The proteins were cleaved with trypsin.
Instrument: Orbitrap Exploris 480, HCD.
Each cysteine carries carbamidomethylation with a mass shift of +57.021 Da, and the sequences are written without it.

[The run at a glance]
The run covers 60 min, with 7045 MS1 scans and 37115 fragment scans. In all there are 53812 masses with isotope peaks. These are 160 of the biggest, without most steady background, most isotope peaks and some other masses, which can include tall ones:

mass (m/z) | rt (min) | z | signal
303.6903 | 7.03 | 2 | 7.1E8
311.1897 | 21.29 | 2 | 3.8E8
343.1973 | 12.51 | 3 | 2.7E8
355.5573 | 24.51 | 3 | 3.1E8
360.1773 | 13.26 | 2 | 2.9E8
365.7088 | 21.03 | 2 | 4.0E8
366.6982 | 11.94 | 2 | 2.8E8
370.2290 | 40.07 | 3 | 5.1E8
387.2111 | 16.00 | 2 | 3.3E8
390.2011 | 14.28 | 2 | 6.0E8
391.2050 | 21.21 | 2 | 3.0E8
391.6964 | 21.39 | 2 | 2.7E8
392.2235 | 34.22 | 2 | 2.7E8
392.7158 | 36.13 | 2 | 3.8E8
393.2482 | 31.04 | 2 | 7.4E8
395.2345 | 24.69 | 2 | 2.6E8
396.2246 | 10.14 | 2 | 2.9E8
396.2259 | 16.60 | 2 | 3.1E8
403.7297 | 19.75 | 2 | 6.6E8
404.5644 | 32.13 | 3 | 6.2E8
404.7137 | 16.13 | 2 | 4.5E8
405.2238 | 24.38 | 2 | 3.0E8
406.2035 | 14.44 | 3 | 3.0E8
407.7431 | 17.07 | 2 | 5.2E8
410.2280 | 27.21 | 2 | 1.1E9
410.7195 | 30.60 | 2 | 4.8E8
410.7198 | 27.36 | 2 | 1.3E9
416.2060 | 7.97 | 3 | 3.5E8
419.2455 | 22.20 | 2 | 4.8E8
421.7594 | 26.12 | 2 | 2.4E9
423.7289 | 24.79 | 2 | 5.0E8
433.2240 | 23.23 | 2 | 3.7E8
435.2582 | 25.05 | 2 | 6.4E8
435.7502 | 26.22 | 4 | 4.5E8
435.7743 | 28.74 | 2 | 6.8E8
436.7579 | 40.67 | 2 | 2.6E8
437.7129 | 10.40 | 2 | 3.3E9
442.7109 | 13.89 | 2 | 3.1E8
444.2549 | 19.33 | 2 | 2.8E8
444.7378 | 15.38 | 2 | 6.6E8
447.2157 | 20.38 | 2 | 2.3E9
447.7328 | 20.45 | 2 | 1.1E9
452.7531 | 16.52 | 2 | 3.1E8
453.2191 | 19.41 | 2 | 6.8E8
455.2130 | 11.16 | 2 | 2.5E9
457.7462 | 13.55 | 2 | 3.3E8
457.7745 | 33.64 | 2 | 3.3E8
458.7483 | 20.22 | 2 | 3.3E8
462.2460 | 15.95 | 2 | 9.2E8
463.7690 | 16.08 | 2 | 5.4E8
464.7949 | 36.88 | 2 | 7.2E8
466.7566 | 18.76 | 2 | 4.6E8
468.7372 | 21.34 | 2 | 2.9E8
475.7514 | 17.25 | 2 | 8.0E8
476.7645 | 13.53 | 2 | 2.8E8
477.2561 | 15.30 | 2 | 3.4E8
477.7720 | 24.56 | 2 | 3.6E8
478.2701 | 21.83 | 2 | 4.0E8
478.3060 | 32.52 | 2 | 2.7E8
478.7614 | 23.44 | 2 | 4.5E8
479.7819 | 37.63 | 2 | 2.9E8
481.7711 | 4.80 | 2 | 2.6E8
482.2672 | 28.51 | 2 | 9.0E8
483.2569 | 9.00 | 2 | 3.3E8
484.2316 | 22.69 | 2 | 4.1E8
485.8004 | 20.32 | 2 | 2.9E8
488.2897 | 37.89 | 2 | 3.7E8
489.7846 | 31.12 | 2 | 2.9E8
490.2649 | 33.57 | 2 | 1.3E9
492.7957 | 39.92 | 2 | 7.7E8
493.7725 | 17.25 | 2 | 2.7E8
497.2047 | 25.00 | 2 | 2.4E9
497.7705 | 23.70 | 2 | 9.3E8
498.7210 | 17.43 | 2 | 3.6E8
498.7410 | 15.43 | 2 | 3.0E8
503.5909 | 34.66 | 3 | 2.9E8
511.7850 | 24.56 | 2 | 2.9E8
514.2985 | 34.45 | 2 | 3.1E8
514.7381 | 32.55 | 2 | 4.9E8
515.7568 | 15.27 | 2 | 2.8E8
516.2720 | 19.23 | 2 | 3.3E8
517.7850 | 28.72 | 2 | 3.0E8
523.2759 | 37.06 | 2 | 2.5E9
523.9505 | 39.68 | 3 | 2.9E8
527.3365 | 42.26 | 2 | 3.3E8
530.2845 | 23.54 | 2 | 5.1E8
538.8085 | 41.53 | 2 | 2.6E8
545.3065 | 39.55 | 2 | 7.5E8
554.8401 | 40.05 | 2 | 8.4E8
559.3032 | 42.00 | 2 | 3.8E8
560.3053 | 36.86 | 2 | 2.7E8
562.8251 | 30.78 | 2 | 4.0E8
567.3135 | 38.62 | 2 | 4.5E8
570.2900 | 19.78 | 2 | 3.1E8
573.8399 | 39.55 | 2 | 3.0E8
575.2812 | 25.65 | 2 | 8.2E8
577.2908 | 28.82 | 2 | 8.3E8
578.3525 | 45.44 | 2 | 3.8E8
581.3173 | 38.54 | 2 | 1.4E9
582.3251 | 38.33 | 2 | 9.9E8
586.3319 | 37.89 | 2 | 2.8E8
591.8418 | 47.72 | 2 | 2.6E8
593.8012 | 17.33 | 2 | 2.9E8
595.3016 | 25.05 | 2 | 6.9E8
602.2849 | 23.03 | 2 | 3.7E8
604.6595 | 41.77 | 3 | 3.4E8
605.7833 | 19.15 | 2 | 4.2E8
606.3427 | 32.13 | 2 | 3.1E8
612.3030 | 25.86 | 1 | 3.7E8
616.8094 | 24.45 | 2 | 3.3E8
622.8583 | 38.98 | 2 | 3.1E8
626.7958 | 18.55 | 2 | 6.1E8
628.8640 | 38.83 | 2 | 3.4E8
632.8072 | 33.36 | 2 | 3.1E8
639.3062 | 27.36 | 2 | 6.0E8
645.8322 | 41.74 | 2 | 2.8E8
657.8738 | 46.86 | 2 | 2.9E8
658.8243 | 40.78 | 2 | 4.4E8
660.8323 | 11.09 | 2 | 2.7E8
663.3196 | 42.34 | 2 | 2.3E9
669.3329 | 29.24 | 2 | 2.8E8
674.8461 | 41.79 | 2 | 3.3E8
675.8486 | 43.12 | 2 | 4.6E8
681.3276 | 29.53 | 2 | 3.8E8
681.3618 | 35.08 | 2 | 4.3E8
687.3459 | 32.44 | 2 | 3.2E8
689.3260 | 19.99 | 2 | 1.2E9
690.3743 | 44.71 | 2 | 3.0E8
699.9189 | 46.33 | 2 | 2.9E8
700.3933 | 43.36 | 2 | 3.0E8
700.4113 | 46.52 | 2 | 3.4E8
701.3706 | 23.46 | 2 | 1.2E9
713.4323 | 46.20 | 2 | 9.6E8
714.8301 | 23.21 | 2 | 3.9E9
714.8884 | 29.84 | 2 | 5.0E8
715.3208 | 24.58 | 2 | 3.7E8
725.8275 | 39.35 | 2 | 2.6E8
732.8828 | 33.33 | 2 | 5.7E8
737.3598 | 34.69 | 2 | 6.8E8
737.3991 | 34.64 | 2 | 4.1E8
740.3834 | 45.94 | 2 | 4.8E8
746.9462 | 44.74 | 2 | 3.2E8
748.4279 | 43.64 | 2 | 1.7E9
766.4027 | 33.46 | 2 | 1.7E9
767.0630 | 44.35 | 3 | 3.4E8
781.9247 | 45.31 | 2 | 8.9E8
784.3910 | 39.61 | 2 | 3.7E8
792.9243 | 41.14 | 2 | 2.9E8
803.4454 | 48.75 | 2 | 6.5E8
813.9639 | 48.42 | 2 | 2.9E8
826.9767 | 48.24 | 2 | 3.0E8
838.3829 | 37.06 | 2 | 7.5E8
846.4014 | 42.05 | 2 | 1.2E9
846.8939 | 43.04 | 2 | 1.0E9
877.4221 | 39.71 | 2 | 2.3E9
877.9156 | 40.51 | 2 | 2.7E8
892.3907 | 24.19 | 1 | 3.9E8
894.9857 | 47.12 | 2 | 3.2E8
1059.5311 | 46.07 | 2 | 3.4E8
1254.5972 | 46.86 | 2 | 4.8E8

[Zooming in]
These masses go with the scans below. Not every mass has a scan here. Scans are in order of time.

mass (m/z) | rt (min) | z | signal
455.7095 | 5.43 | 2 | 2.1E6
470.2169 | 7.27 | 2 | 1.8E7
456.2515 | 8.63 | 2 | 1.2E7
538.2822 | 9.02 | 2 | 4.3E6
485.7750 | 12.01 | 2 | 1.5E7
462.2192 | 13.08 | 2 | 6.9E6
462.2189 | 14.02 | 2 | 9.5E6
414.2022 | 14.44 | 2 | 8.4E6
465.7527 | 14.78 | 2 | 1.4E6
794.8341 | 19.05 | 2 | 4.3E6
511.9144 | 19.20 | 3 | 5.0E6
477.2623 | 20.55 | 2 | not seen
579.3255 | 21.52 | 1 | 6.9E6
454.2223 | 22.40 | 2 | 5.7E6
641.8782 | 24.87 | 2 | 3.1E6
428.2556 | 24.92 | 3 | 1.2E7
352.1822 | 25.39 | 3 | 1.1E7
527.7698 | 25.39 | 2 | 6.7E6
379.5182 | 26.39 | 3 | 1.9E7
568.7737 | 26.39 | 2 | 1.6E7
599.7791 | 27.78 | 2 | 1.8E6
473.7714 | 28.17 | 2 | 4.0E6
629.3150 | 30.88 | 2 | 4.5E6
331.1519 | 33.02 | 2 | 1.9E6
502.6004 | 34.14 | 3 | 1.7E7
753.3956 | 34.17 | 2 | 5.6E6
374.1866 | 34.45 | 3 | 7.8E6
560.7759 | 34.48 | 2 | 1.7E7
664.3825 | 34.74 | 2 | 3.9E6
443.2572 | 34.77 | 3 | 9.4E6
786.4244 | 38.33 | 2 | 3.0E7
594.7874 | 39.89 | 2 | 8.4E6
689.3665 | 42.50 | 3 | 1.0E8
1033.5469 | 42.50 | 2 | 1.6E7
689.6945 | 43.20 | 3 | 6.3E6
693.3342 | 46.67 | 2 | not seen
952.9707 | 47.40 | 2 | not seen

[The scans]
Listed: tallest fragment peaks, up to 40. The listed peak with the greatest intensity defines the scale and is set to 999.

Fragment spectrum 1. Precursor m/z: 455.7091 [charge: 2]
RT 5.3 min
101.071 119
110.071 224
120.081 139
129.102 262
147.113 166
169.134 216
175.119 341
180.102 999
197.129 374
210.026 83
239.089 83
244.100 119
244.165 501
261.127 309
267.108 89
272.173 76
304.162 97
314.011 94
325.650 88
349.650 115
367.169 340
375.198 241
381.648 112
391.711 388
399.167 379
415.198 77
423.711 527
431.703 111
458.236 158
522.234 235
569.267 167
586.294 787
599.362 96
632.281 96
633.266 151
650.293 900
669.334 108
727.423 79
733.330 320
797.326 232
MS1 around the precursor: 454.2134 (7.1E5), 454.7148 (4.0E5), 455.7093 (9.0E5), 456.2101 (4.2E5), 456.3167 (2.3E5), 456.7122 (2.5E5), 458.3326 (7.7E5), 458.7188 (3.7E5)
Identified fragments:
ion	m/z
imm Q	101.071
y1	175.119
b2-CH4SO	197.129
b2	261.127
y2	304.162
y5++	325.650
y6-CH4SO++	367.169
y3	375.198
y6++	399.167
precursor-CH4SO++	423.711
y4-CH4SO	458.236
y4	522.234
y5-CH4SO	586.294
y5-H2O	632.281
y5-NH3	633.266
y5	650.293
y6-CH4SO	733.330
y6	797.326
Interpretation: LM[+15.9949]QM[+15.9949]AER [99%]

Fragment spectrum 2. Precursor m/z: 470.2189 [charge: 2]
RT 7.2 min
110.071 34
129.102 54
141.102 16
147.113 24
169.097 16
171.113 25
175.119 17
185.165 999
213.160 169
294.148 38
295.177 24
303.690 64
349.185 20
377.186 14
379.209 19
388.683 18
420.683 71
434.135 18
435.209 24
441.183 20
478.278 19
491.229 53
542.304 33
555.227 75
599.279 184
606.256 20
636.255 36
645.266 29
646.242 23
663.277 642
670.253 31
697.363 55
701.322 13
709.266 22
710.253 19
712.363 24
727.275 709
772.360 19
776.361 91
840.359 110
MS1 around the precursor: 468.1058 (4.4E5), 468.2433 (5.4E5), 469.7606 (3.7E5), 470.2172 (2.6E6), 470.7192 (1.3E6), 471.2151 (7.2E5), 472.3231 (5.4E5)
Identified fragments:
ion	m/z
y1-H2O	129.102
y1	147.113
int. IG	171.113
a2	185.165
b2	213.160
y2	294.148
y3-CH4SO	377.186
y7-CH4SO++	388.683
y7++	420.683
int. GDNM[+15.9949]	434.135
y3	441.183
y4-CH4SO	491.229
y4	555.227
y5-CH4SO	606.256
y6-CH4SO	663.277
y5	670.253
y6-H2O	709.266
y6-NH3	710.253
y6	727.275
y7-CH4SO	776.361
y7	840.359
Interpretation: VIGDNM[+15.9949]M[+15.9949]K [99%]

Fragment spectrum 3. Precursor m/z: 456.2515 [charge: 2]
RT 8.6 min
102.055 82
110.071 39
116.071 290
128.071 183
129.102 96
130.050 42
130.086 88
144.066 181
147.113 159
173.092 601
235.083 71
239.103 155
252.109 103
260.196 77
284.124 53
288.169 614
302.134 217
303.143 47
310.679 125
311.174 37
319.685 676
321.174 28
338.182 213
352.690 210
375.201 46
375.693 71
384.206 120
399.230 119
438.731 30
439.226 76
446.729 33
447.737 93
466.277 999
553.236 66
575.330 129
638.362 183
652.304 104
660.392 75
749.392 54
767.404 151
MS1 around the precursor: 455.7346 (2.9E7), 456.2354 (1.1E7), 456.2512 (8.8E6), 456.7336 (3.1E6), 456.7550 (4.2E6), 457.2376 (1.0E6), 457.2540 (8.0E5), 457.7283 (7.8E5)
Identified fragments:
ion	m/z
imm E	102.055
imm H	110.071
y1-H2O	129.102
y1-NH3	130.086
y1	147.113
b2-NH3	235.083
b2	252.109
y2	260.196
y7++	399.230
precursor-NH3++	447.737
b5	553.236
b6	652.304
y6	660.392
Interpretation: NHETAVLK [90%]

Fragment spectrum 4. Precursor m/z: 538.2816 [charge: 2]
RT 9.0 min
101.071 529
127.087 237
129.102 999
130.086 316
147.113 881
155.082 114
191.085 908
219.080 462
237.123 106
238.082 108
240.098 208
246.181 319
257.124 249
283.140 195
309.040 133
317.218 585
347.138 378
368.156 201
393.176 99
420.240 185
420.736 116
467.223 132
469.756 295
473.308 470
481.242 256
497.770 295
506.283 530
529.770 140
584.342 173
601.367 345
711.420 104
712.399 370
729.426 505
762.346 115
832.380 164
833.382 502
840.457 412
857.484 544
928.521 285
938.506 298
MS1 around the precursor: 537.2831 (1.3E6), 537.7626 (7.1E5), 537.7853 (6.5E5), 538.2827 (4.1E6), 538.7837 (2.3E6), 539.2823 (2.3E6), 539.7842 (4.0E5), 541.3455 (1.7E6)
Identified fragments:
ion	m/z
imm Q	101.071
y1-H2O	129.102
y1-NH3	130.086
y1	147.113
b2-CH4SO	155.082
a2	191.085
b2	219.080
y2	246.181
int. QQ	257.124
b3-CH4SO	283.140
y3	317.218
b3	347.138
y8-NH3++	420.736
y5	473.308
precursor-CH4SO++	506.283
precursor-NH3++	529.770
y6-NH3	584.342
y6	601.367
y7-NH3	712.399
y7	729.426
y8-NH3	840.457
y8	857.484
y9	928.521
Interpretation: M[+15.9949]AQQQGVAVK [99%]

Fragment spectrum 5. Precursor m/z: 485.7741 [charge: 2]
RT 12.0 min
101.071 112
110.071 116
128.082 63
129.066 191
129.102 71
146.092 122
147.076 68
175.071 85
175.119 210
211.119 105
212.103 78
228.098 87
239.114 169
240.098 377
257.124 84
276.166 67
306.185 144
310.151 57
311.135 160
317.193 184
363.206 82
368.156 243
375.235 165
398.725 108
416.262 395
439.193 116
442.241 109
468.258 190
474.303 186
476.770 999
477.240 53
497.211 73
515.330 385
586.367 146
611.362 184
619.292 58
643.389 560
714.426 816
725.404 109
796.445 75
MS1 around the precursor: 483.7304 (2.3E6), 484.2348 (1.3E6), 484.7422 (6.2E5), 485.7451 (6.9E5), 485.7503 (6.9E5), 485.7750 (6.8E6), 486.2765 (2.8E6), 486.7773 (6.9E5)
Identified fragments:
ion	m/z
a1	101.071
int. AG	129.066
y1	175.119
b2-H2O	239.114
b2-NH3	240.098
b2	257.124
b3-H2O	310.151
b3-NH3	311.135
y3	317.193
b4-NH3	368.156
y4	416.262
b5-NH3	439.193
precursor-H2O++	476.770
y5	515.330
y6	586.367
y7	643.389
y8	714.426
Interpretation: QQAGAVVAAR [99%]

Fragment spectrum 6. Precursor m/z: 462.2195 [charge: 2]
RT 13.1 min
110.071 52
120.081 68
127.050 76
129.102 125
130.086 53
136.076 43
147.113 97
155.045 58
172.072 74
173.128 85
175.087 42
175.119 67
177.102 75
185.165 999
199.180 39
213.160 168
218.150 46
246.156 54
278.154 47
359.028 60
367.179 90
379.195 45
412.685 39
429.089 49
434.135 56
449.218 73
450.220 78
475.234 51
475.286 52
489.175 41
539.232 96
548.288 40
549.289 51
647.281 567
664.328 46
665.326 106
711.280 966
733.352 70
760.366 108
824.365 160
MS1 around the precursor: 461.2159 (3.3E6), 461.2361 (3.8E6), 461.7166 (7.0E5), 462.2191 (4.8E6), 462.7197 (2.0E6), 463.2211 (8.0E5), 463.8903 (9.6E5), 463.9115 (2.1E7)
Against scan 2, the neutral mass is about 16.00 Da lighter. Shared peaks include scan 2's b2 and y1. Shifted by that mass, divided by the ion's charge: that scan's y2 to 278.154, y4 to 539.232, y6 to 711.280, y7 to 824.365, y7++ to 412.685.
Identified fragments:
ion	m/z
y1-H2O	129.102
y1-NH3	130.086
y1	147.113
a2	185.165
b2	213.160
y2	278.154
y7++	412.685
int. GDNM[+15.9949]	434.135
y4-CH4SO	475.234
y4	539.232
y6-CH4SO	647.281
y6	711.280
y7-CH4SO	760.366
y7	824.365
Interpretation: VIGDNM[+15.9949]MK [90%]; or VIGDNMM[+15.9949]K [5%]
The doubt is over which residue is modified.

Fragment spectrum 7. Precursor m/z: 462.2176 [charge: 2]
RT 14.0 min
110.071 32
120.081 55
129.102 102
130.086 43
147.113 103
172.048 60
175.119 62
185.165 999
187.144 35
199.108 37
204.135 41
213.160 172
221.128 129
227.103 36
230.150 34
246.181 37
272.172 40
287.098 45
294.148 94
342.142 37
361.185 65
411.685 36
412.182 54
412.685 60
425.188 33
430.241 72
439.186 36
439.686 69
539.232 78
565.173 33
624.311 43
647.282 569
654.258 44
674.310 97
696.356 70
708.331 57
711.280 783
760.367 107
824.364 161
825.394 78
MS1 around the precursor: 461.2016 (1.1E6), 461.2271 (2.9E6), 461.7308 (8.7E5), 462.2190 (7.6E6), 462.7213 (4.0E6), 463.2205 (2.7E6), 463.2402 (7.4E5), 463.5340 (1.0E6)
The same precursor as scan 6. A modification may sit on another residue here, which would move the fragments between the two sites. The peaks in common include scan 6's b2, y1, y4, y6, y7 and y7++.
Identified fragments:
ion	m/z
y1-H2O	129.102
y1-NH3	130.086
y1	147.113
a2	185.165
b2	213.160
y2-CH4SO	230.150
int. GDN	287.098
y2	294.148
y7++	412.685
y3	425.188
y4	539.232
y6-CH4SO	647.282
y5	654.258
y6	711.280
y7-CH4SO	760.367
y7	824.364
Interpretation: VIGDNMM[+15.9949]K [95%]

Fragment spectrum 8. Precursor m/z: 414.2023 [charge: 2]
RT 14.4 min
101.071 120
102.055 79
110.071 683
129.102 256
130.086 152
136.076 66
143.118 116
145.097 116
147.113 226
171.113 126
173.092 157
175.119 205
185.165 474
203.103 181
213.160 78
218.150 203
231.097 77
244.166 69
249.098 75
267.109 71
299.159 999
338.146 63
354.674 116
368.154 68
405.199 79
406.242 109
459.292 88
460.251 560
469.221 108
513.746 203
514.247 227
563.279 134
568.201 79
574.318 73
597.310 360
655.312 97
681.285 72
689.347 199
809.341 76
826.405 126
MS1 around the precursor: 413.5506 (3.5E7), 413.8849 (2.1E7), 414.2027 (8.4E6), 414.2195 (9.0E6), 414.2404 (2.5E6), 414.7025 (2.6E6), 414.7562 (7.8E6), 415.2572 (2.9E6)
Identified fragments:
ion	m/z
imm E	102.055
imm H	110.071
y1	175.119
a2	203.103
b2	231.097
int. EH-H2O	249.098
int. EH	267.109
y5++	299.159
y6-H2O++	354.674
b3	368.154
precursor-H2O++	405.199
y4	460.251
y5	597.310
Interpretation: TEHGVER [80%]

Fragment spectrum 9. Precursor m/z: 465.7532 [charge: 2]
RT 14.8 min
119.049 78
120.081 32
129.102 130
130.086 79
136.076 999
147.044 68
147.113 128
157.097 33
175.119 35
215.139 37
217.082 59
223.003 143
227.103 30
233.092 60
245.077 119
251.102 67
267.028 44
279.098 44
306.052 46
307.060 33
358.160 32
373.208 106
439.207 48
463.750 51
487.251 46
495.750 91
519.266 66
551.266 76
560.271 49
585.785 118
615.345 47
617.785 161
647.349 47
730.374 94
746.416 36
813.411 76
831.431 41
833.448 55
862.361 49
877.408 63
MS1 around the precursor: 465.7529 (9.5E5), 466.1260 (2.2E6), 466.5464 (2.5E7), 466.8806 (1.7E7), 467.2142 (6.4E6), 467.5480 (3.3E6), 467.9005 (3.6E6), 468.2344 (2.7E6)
Identified fragments:
ion	m/z
y1-H2O	129.102
y1-NH3	130.086
y1	147.113
a2	157.097
y7	746.416
y8	833.448
Interpretation: PSLGGRESK [75%]
Looks chimeric with: YDELM[+15.9949]DKNPEK (3+), giving b2 279.098, y3 373.208, y4 487.251, y5 615.345, y6 730.374, y7 877.408

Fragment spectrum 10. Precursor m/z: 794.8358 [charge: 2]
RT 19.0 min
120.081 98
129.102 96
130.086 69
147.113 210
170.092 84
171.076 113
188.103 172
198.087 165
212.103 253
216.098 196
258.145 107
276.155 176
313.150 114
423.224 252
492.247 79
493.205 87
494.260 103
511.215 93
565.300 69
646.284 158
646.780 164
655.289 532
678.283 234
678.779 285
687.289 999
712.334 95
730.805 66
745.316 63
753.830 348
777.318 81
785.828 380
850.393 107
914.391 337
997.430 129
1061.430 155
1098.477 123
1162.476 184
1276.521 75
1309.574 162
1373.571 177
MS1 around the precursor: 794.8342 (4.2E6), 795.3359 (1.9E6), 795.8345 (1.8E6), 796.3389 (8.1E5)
Identified fragments:
ion	m/z
imm F	120.081
y1-H2O	129.102
y1-NH3	130.086
y1	147.113
a2	188.103
b2-H2O	198.087
int. PN	212.103
b2	216.098
y2-H2O	258.145
y2	276.155
b3	313.150
y3	423.224
y4	494.260
b5-NH3	511.215
y5	565.300
y12-CH4SO++	655.289
y12-H2O++	678.283
y12-NH3++	678.779
y12++	687.289
y6	712.334
y13++	730.805
precursor-H2O++	785.828
y8-CH4SO	850.393
y8	914.391
y9-CH4SO	997.430
y9	1061.430
y10-CH4SO	1098.477
y10	1162.476
y11	1276.521
y12-CH4SO	1309.574
y12	1373.571
Interpretation: QSPNTM[+15.9949]SDM[+15.9949]AAFEK [99%]

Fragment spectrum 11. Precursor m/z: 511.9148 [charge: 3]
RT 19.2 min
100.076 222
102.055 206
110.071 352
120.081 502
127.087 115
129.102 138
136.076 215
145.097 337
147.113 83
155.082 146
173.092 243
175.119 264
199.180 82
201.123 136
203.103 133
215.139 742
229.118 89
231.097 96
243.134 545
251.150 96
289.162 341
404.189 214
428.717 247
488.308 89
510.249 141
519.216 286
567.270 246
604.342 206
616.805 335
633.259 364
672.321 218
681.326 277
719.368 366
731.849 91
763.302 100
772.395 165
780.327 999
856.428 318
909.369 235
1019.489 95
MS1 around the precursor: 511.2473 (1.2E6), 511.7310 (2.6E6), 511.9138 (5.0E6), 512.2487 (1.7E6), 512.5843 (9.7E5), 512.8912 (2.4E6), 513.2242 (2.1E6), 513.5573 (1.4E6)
Identified fragments:
ion	m/z
imm E	102.055
imm H	110.071
imm Y	136.076
a2	145.097
b2-H2O	155.082
b2	173.092
y1	175.119
int. EV-CO	201.123
int. TE-CO	203.103
int. TI	215.139
int. EV	229.118
int. TE	231.097
y8++	428.717
y9++	510.249
y10++	567.270
y6	604.342
y11++	616.805
y12-H2O++	672.321
y12++	681.326
y7	719.368
y13++	731.849
y8	856.428
y9	1019.489
Interpretation: ATEVNYHDSGATIR [99%]

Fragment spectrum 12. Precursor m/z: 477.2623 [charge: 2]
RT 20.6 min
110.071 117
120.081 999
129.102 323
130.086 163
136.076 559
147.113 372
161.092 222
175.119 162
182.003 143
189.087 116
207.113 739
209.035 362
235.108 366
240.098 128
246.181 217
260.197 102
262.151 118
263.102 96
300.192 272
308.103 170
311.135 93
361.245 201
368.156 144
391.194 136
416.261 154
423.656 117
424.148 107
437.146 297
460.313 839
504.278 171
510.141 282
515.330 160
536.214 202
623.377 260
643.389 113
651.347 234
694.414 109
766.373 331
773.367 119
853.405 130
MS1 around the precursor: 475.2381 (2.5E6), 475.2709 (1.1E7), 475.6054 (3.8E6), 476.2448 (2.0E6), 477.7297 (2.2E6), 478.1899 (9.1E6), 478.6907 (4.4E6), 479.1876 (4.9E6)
Compared with scan 5, the neutral mass is about 17.02 Da lighter. Recurring here: scan 5's y1, y4, y5 and y7. Shifted by that mass: scan 5's b2 to 240.098.
Identified fragments:
ion	m/z
y1	175.119
b2	240.098
b3	311.135
b4	368.156
y4	416.261
y5	515.330
y7	643.389
Interpretation: [-17.0265]-QQAGAVVAAR [90%]

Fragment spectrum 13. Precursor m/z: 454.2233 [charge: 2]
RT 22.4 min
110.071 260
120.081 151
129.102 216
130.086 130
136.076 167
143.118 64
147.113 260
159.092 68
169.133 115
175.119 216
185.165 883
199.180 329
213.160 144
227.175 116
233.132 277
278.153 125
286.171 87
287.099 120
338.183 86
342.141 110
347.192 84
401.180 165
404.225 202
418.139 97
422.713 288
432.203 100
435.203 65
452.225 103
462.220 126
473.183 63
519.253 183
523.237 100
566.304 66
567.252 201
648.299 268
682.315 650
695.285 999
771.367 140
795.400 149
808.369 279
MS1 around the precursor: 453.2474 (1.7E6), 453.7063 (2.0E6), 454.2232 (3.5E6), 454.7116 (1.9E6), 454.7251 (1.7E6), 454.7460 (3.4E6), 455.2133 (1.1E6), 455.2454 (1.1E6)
Against scan 7, this peptide measures about 15.99 Da lighter. Shared peaks include that scan's b2 and y1. Moved by the same mass: scan 7's y2 to 278.153, y4 to 523.237, y6 to 695.285, y7 to 808.369.
Identified fragments:
ion	m/z
y1-H2O	129.102
y1-NH3	130.086
y1	147.113
a2	185.165
b2	213.160
y2	278.153
int. GDN	287.099
int. GDNM	418.139
y4	523.237
y6	695.285
y7	808.369
Interpretation: VIGDNMMK [99%]

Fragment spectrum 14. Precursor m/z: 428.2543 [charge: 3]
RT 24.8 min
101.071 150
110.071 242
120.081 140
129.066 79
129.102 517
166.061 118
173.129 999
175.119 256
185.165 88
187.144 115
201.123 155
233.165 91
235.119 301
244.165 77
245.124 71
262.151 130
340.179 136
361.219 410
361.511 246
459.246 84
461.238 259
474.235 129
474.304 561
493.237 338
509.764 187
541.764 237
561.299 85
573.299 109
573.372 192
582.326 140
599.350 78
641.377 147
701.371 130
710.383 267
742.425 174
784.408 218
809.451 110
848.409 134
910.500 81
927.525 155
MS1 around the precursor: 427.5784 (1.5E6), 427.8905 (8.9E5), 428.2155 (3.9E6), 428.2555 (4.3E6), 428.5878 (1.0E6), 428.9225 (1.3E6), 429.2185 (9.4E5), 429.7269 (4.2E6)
Identified fragments:
ion	m/z
a2	101.071
b2	129.066
y1	175.119
y2-NH3	245.124
y2	262.151
y3	361.219
y4	474.304
y5	573.372
b6	582.326
b7	710.383
b8	809.451
y8-NH3	910.500
y8	927.525
Interpretation: AGVKPEQVLVSR [99%]

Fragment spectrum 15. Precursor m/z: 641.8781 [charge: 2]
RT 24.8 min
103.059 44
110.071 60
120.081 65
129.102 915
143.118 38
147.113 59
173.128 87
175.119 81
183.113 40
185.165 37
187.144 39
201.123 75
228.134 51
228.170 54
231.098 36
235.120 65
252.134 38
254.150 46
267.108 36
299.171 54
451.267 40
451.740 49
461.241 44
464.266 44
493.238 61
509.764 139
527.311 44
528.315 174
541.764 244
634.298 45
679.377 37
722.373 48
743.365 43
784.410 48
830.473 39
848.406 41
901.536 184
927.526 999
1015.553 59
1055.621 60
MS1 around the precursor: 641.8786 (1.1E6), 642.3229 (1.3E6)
Identified fragments:
ion	m/z
y1	175.119
b3	228.134
y8++	464.266
y9++	528.315
y7	830.473
y8	927.526
y9	1055.621
Interpretation: AGVKPEQVLVSR [75%]

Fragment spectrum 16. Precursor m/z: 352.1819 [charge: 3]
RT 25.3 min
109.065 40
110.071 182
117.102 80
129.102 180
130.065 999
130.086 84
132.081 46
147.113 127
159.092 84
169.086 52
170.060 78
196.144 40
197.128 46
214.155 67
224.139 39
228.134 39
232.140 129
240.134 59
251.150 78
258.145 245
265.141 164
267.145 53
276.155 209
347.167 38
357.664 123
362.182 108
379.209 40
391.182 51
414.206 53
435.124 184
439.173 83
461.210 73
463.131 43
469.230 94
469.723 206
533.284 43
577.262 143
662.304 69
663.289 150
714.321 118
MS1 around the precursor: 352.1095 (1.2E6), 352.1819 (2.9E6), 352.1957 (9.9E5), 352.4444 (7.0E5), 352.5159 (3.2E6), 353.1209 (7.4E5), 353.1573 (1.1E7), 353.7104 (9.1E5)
Identified fragments:
ion	m/z
imm H	110.071
y1-H2O	129.102
y1-NH3	130.086
y1	147.113
imm W	159.092
b2	228.134
y2-H2O	258.145
y2	276.155
y5++	357.664
int. QLH	379.209
y3	391.182
y6++	414.206
int. HWD	439.173
y7-H2O++	469.230
y7-NH3++	469.723
y4	577.262
y5	714.321
Interpretation: VQLHWDEK [99%]

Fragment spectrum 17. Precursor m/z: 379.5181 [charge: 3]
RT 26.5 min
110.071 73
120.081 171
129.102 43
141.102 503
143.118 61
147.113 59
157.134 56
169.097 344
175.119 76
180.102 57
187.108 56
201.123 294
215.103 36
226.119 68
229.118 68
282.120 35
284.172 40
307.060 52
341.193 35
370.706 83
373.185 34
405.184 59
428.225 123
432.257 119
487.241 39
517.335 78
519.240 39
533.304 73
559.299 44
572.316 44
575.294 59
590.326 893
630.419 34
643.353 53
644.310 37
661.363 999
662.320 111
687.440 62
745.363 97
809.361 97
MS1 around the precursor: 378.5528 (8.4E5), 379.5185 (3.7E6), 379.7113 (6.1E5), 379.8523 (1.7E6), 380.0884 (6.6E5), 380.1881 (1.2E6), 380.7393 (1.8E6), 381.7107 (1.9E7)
Identified fragments:
ion	m/z
imm H	110.071
imm F	120.081
y1-H2O	129.102
y1	147.113
a2	187.108
b2	215.103
y2	284.172
y3	341.193
y7-CH4SO++	373.185
y7++	405.184
y4	428.225
y9-CH4SO++	487.241
y9++	519.240
y5	575.294
y6-H2O	644.310
y6	662.320
y7-CH4SO	745.363
y7	809.361
Interpretation: VDLM[+15.9949]SFSGHK [99%]

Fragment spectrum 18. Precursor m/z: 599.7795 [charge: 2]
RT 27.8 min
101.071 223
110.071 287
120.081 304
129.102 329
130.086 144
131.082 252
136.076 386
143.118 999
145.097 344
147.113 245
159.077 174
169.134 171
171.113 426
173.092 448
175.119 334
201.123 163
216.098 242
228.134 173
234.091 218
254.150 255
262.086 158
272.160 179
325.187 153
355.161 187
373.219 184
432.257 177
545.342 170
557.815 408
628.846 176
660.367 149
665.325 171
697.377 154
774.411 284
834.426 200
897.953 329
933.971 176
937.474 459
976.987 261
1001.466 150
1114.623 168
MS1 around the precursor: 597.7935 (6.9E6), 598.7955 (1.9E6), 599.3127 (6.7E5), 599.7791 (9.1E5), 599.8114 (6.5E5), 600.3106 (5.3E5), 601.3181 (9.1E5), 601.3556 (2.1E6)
Identified fragments:
ion	m/z
imm Y	136.076
y1	175.119
a2	234.091
int. LAS-H2O	254.150
b2	262.086
int. LAS	272.160
y4	432.257
y5	545.342
y6	660.367
y7	774.411
y8	937.474
Interpretation: CTYNDLASVR [99%]

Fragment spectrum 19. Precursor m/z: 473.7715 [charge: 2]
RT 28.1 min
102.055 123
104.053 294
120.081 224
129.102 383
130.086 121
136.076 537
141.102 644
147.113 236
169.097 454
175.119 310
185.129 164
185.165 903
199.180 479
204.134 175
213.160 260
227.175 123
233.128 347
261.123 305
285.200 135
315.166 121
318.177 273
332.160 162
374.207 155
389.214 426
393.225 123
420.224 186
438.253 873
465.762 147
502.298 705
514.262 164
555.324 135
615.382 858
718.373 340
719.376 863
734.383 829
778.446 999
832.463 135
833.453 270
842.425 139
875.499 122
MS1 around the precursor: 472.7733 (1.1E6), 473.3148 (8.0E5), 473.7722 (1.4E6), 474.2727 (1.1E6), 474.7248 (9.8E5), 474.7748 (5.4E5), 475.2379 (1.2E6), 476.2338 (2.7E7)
Identified fragments:
ion	m/z
y1-H2O	129.102
y1-NH3	130.086
imm Y	136.076
a2	141.102
y1	147.113
b2	169.097
int. LA	185.129
int. LL-CO	199.180
y2	204.134
int. LL	227.175
int. PY-CO	233.128
int. PY	261.123
y4	318.177
b3	332.160
int. PYL	374.207
y5	389.214
y9++	438.253
y6	502.298
y7	615.382
y8	778.446
y9	875.499
Interpretation: APYLLAGGGK [99%]

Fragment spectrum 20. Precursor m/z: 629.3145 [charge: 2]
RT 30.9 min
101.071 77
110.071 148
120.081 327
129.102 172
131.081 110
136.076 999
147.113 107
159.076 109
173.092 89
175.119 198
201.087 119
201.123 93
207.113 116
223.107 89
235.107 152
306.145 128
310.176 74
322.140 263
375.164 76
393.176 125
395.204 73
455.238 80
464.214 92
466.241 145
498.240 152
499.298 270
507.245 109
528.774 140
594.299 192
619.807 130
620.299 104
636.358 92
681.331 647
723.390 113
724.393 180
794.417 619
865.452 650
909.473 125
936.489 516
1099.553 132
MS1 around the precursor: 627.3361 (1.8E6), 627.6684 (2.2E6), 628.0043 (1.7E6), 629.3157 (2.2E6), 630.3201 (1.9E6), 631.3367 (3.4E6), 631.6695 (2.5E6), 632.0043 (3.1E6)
Identified fragments:
ion	m/z
imm Q	101.071
a2	131.081
imm Y	136.076
b2	159.076
y1	175.119
int. LS	201.123
int. AY-CO	207.113
int. AY	235.107
int. AYA	306.145
b3	322.140
b4-H2O	375.164
b4	393.176
y3	395.204
b5	464.214
y4	466.241
y5	594.299
y6	681.331
y7	794.417
y8	865.452
y9	936.489
y10	1099.553
Interpretation: SAYAALSQAGYR [99%]

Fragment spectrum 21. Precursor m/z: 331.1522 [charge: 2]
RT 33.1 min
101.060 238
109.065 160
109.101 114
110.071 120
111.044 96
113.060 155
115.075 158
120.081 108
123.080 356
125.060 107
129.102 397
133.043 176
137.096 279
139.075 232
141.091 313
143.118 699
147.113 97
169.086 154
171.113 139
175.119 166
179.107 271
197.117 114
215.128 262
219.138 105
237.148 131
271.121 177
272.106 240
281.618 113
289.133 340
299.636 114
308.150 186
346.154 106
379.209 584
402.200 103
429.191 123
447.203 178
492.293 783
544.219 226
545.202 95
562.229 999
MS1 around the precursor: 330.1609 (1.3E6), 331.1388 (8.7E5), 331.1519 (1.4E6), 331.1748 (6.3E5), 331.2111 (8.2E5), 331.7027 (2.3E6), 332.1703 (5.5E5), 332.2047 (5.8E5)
Identified fragments: none
Interpretation: unassigned

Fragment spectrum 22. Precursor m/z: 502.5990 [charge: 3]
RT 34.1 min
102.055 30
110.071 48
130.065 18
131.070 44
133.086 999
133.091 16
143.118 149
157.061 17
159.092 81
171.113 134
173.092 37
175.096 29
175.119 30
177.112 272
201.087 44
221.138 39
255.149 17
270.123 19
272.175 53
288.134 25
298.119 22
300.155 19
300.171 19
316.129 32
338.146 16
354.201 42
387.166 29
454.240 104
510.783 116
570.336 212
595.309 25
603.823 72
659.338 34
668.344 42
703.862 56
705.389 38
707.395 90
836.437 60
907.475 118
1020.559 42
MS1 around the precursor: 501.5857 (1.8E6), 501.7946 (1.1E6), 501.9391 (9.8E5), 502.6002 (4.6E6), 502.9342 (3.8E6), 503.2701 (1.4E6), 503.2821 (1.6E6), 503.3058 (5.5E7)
Identified fragments:
ion	m/z
imm E	102.055
imm H	110.071
a2	143.118
imm W	159.092
b2	171.113
int. AE-CO	173.092
y1	175.119
int. AE	201.087
int. WL-CO	272.175
int. EW-CO	288.134
int. EW-H2O	298.119
b3	300.155
int. WL	300.171
int. EW	316.129
int. AEH	338.146
y6++	354.201
int. AEW	387.166
y8++	454.240
y9++	510.783
y5	570.336
y10-NH3++	595.309
y10++	603.823
y11-H2O++	659.338
y11++	668.344
y12++	703.862
y6	707.395
y7	836.437
y8	907.475
y9	1020.559
Interpretation: VAEWLAEHPQVAR [99%]

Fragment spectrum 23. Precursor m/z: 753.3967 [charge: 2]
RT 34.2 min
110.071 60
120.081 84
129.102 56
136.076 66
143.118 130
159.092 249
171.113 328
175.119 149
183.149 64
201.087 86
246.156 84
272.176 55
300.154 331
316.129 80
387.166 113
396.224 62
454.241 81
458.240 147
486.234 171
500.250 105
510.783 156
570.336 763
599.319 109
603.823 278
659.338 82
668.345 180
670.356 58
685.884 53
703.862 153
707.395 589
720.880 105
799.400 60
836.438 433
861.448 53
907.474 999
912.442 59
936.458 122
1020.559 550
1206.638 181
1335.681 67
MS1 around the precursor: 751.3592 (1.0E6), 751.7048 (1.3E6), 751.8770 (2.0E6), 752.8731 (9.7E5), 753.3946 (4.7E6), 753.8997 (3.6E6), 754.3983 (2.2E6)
The same neutral mass as scan 22, at another charge and at about the same time. Recurring here: that scan's y7, y8, y8++, y9, y9++, y10++, y11++ and y12++.
Identified fragments:
ion	m/z
imm H	110.071
a2	143.118
imm W	159.092
b2	171.113
y1	175.119
int. AE	201.087
y2	246.156
b3	300.154
int. EW	316.129
int. AEW	387.166
int. PQVA	396.224
y8++	454.241
a4	458.240
b4	486.234
int. AEWL	500.250
y9++	510.783
y5	570.336
b5	599.319
y10++	603.823
y11-H2O++	659.338
y11++	668.345
b6	670.356
y12++	703.862
y6	707.395
b7	799.400
y7	836.438
y8	907.474
b8	936.458
y9	1020.559
y10	1206.638
y11	1335.681
Interpretation: VAEWLAEHPQVAR [99%]

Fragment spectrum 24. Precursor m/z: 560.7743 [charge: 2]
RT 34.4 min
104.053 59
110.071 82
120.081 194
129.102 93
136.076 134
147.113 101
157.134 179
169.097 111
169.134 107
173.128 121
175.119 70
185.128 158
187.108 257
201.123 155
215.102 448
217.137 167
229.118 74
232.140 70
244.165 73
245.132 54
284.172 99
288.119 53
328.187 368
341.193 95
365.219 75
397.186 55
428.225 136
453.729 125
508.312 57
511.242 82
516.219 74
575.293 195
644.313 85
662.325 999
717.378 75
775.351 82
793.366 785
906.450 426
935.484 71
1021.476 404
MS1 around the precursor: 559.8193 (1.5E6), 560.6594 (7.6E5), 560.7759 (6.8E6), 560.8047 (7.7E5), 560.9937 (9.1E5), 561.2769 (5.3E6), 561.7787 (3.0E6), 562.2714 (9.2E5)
Compared with scan 17, this peptide measures about 16.00 Da lighter. The peaks in common include scan 17's b2, y1, y2, y3, y4, y5 and y6. Moved by the same mass, divided by the ion's charge: that scan's y7 to 793.366, y7++ to 397.186, y9++ to 511.242.
Identified fragments:
ion	m/z
imm M	104.053
imm H	110.071
imm F	120.081
y1-H2O	129.102
y1	147.113
a2	187.108
int. DL-CO	201.123
b2	215.102
int. LM-CO	217.137
int. DL	229.118
int. LM	245.132
y2	284.172
b3	328.187
y3	341.193
y7++	397.186
y4	428.225
y8++	453.729
y9++	511.242
y5	575.293
y6-H2O	644.313
y6	662.325
y7-H2O	775.351
y7	793.366
y8	906.450
y9	1021.476
Interpretation: VDLMSFSGHK [99%]

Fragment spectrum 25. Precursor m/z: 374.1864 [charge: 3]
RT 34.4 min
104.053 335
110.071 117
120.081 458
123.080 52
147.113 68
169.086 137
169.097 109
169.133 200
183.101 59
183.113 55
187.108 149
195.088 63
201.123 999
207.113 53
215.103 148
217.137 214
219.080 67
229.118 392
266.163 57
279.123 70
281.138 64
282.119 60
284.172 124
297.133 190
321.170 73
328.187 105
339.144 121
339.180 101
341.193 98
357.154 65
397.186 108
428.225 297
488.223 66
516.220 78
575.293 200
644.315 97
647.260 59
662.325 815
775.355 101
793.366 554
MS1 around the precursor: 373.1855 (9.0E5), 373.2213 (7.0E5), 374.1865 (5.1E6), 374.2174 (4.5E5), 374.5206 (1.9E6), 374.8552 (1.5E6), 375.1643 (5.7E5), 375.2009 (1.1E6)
Same neutral mass as scan 24, at another charge and at about the same time. Recurring here: that scan's y1, y2, y3, y4, y5, y6, y7 and y7++.
Identified fragments:
ion	m/z
imm M	104.053
imm H	110.071
imm F	120.081
y1	147.113
a2	187.108
int. GH	195.088
int. DL-CO	201.123
b2	215.103
int. MS	219.080
int. DL	229.118
y2-H2O	266.163
int. SGH	282.119
y2	284.172
b3	328.187
y3	341.193
y7++	397.186
y4	428.225
y5	575.293
y6-H2O	644.315
y6	662.325
y7-H2O	775.355
y7	793.366
Interpretation: VDLMSFSGHK [99%]

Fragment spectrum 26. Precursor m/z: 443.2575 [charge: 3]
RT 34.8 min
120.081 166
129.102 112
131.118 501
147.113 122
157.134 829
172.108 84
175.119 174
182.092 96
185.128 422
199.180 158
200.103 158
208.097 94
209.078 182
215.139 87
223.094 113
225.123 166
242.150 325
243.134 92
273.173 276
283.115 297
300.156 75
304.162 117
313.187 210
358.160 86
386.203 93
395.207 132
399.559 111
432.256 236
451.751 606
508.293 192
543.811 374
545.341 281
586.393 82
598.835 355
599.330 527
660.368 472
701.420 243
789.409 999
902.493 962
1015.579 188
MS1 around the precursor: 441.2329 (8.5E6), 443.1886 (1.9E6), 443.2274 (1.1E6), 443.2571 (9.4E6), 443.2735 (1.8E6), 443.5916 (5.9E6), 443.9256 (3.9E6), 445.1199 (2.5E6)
Identified fragments:
ion	m/z
int. AI-CO	157.134
int. QA-CO	172.108
y1	175.119
int. AI	185.128
int. QA	200.103
int. IE-CO	215.139
b2-NH3	225.123
b2	242.150
int. IE	243.134
y4++	273.173
y2	304.162
b3	313.187
int. IED	358.160
y6-H2O++	386.203
y6++	395.207
y3	432.256
y7++	451.751
y8++	508.293
y9++	543.811
y4	545.341
y10-H2O++	598.835
y10-NH3++	599.330
y5	660.368
y6	789.409
y7	902.493
y8	1015.579
Interpretation: IQAIIEDIKER [99%]

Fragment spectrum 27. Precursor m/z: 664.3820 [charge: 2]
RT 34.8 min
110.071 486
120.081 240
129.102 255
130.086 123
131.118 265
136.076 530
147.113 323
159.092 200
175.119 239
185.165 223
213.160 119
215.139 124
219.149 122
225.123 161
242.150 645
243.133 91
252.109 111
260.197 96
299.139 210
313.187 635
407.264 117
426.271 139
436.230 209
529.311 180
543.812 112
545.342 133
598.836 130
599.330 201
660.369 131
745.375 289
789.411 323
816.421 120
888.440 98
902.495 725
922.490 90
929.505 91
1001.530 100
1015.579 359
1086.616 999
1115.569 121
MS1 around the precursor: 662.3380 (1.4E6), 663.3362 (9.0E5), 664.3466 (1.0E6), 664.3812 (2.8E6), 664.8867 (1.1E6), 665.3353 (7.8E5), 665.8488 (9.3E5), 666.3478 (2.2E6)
Same neutral mass as scan 26, at another charge and at about the same time. Shared peaks include that scan's b3, y1, y4, y5, y6, y7, y8 and y9++.
Identified fragments:
ion	m/z
y1	175.119
int. IE-CO	215.139
b2-NH3	225.123
b2	242.150
int. IE	243.133
b3	313.187
b4	426.271
y9++	543.812
y4	545.342
y10-H2O++	598.836
y10-NH3++	599.330
y5	660.369
y6	789.411
y7	902.495
y8	1015.579
y9	1086.616
Interpretation: IQAIIEDIKER [99%]

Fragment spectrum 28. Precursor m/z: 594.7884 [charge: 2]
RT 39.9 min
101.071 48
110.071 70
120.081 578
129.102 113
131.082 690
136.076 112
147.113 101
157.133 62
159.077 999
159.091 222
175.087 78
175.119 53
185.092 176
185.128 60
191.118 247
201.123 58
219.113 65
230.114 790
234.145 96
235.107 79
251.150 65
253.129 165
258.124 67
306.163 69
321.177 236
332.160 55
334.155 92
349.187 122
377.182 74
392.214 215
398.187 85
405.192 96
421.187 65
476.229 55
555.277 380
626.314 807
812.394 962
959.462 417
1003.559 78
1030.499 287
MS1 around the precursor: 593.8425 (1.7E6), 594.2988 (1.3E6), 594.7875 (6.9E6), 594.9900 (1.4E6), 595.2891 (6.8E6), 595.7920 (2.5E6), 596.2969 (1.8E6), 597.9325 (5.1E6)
Identified fragments:
ion	m/z
imm F	120.081
y1-H2O	129.102
a2	131.082
imm Y	136.076
y1	147.113
b2	159.077
imm W	159.091
int. AF-CO	191.118
int. AF	219.113
b3	230.114
y2	234.145
int. AY	235.107
int. WA	258.124
int. FW-CO	306.163
y3	321.177
int. FW	334.155
a4	349.187
b4	377.182
y4	392.214
y7-NH3++	398.187
int. AFW	405.192
int. WAY	421.187
int. AAFW	476.229
y5	555.277
y6	626.314
y7	812.394
y8	959.462
y9	1030.499
Interpretation: SAAFWAYASSK [99%]

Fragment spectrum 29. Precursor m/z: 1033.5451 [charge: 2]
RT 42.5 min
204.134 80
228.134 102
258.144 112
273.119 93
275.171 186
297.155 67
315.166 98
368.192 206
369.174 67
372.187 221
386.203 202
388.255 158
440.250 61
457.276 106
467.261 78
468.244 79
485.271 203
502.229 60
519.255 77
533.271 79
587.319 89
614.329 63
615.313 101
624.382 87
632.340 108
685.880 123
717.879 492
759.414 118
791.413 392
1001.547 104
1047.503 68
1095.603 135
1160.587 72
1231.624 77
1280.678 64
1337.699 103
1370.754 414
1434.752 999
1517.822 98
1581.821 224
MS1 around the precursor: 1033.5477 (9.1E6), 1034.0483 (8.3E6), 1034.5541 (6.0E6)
Identified fragments:
ion	m/z
y2	204.134
b2	228.134
y3-NH3	258.144
int. NSA	273.119
y3	275.171
b3-H2O	297.155
b3	315.166
b4-H2O	368.192
b4-NH3	369.174
int. NSAV	372.187
b4	386.203
y4	388.255
a5	457.276
b5-H2O	467.261
b5-NH3	468.244
b5	485.271
b6-H2O	614.329
b6-NH3	615.313
y6	624.382
b6	632.340
y15-CH4SO++	685.880
y15++	717.879
y16-CH4SO++	759.414
y16++	791.413
precursor-CH4SO++	1001.547
y11	1095.603
y13	1280.678
y14	1337.699
y15-CH4SO	1370.754
y15	1434.752
y16-CH4SO	1517.822
y16	1581.821
Interpretation: LNSAVFPGGQGGPLM[+15.9949]HVIAGK [98%]

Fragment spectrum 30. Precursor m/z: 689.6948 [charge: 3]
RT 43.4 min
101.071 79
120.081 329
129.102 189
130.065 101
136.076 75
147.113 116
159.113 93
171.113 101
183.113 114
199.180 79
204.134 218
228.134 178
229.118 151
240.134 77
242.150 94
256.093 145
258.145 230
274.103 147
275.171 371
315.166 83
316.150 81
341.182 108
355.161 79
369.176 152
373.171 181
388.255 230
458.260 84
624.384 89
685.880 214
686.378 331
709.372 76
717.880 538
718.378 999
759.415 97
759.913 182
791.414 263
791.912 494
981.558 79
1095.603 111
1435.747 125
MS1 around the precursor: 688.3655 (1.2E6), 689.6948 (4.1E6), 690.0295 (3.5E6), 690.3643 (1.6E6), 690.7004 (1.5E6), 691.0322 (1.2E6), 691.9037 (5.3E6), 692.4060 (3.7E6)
Compared with scan 29, the neutral mass is about 0.99 Da heavier. Recurring here: that scan's y2, y3, y4, y6, y11, y15++ and y16++. Moved by the same mass: scan 29's b2 to 229.118, b3 to 316.150.
Identified fragments:
ion	m/z
imm Q	101.071
imm F	120.081
y1-H2O	129.102
y1	147.113
int. AV	171.113
y2	204.134
b2	229.118
int. IAG	242.150
int. N[+0.9840]SA-H2O	256.093
y3-NH3	258.145
int. N[+0.9840]SA	274.103
y3	275.171
b3	316.150
b4-H2O	369.176
int. N[+0.9840]SAV	373.171
y4	388.255
y6	624.384
y15-CH4SO++	685.880
y15-CH4SO++ 13C	686.378
y15-NH3++	709.372
y15++	717.880
y16-CH4SO++	759.415
y16++	791.414
y16++ 13C	791.912
y9	981.558
y11	1095.603
Interpretation: LN[+0.9840]SAVFPGGQGGPLM[+15.9949]HVIAGK [80%]; or LNSAVFPGGQ[+0.9840]GGPLM[+15.9949]HVIAGK [15%]
The doubt is over which residue is modified.

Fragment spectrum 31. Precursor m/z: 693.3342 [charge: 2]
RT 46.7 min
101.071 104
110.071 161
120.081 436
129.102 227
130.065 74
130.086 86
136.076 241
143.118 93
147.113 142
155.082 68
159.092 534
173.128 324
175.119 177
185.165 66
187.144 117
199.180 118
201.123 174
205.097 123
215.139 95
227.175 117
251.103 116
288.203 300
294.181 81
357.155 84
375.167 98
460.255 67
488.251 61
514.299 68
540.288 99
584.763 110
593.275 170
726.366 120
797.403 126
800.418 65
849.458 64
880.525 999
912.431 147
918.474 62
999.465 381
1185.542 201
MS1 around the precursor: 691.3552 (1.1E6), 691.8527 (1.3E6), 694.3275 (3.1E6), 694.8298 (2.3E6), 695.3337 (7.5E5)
Identified fragments:
ion	m/z
imm H	110.071
imm W	159.092
a2	173.128
y1	175.119
b2	201.123
y2	288.203
y4	540.288
y9-NH3++	584.763
y9++	593.275
y5	726.366
y6	797.403
y7	912.431
y8	999.465
y9	1185.542
Interpretation: SLWSDAWHDLR [99%]

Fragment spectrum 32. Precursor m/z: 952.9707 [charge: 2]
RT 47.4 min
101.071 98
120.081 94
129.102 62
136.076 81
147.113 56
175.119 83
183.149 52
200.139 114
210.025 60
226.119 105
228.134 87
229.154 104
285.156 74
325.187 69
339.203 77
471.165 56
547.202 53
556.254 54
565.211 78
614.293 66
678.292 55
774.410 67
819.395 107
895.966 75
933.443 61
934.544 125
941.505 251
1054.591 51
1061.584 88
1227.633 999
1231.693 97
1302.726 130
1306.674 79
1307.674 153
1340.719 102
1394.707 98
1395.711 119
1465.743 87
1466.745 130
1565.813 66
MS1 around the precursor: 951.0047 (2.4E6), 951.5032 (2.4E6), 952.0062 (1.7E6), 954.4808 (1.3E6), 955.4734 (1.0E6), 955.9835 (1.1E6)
Identified fragments:
ion	m/z
y1	175.119
int. IPN	325.187
b5-H2O	547.202
b5	565.211
b6-CH4SO	614.293
b6	678.292
y7	774.410
y11	1227.633
y12	1340.719
Interpretation: GM[+15.9949]CSLIPNLEGISDNIR [90%]

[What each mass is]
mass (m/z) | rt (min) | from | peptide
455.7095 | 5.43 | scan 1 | LM[+15.9949]QM[+15.9949]AER
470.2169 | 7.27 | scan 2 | VIGDNM[+15.9949]M[+15.9949]K
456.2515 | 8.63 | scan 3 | NHETAVLK
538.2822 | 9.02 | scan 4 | M[+15.9949]AQQQGVAVK
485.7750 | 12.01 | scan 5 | QQAGAVVAAR
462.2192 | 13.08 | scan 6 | VIGDNM[+15.9949]MK (site uncertain)
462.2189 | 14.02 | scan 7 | VIGDNMM[+15.9949]K
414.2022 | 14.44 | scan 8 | TEHGVER (uncertain)
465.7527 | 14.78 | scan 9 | PSLGGRESK (uncertain)
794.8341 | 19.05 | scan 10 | QSPNTM[+15.9949]SDM[+15.9949]AAFEK
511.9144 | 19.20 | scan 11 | ATEVNYHDSGATIR
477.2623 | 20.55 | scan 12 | [-17.0265]-QQAGAVVAAR
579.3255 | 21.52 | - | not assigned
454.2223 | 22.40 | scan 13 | VIGDNMMK
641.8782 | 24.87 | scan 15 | AGVKPEQVLVSR (uncertain)
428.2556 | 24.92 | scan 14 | AGVKPEQVLVSR
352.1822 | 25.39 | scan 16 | VQLHWDEK
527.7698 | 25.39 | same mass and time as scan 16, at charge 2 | VQLHWDEK
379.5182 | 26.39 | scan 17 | VDLM[+15.9949]SFSGHK
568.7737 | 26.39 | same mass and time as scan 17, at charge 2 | VDLM[+15.9949]SFSGHK
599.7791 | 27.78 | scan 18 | CTYNDLASVR
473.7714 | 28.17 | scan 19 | APYLLAGGGK
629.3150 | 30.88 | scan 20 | SAYAALSQAGYR
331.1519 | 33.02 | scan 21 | not assigned
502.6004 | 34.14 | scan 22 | VAEWLAEHPQVAR
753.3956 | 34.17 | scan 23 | VAEWLAEHPQVAR
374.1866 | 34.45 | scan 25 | VDLMSFSGHK
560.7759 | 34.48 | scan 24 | VDLMSFSGHK
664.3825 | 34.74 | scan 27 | IQAIIEDIKER
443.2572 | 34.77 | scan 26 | IQAIIEDIKER
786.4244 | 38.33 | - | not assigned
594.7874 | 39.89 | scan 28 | SAAFWAYASSK
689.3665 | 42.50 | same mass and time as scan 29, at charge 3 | LNSAVFPGGQGGPLM[+15.9949]HVIAGK
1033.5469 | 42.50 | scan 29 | LNSAVFPGGQGGPLM[+15.9949]HVIAGK
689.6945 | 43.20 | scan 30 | LN[+0.9840]SAVFPGGQGGPLM[+15.9949]HVIAGK (site uncertain)
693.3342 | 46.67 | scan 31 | SLWSDAWHDLR
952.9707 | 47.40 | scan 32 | GM[+15.9949]CSLIPNLEGISDNIR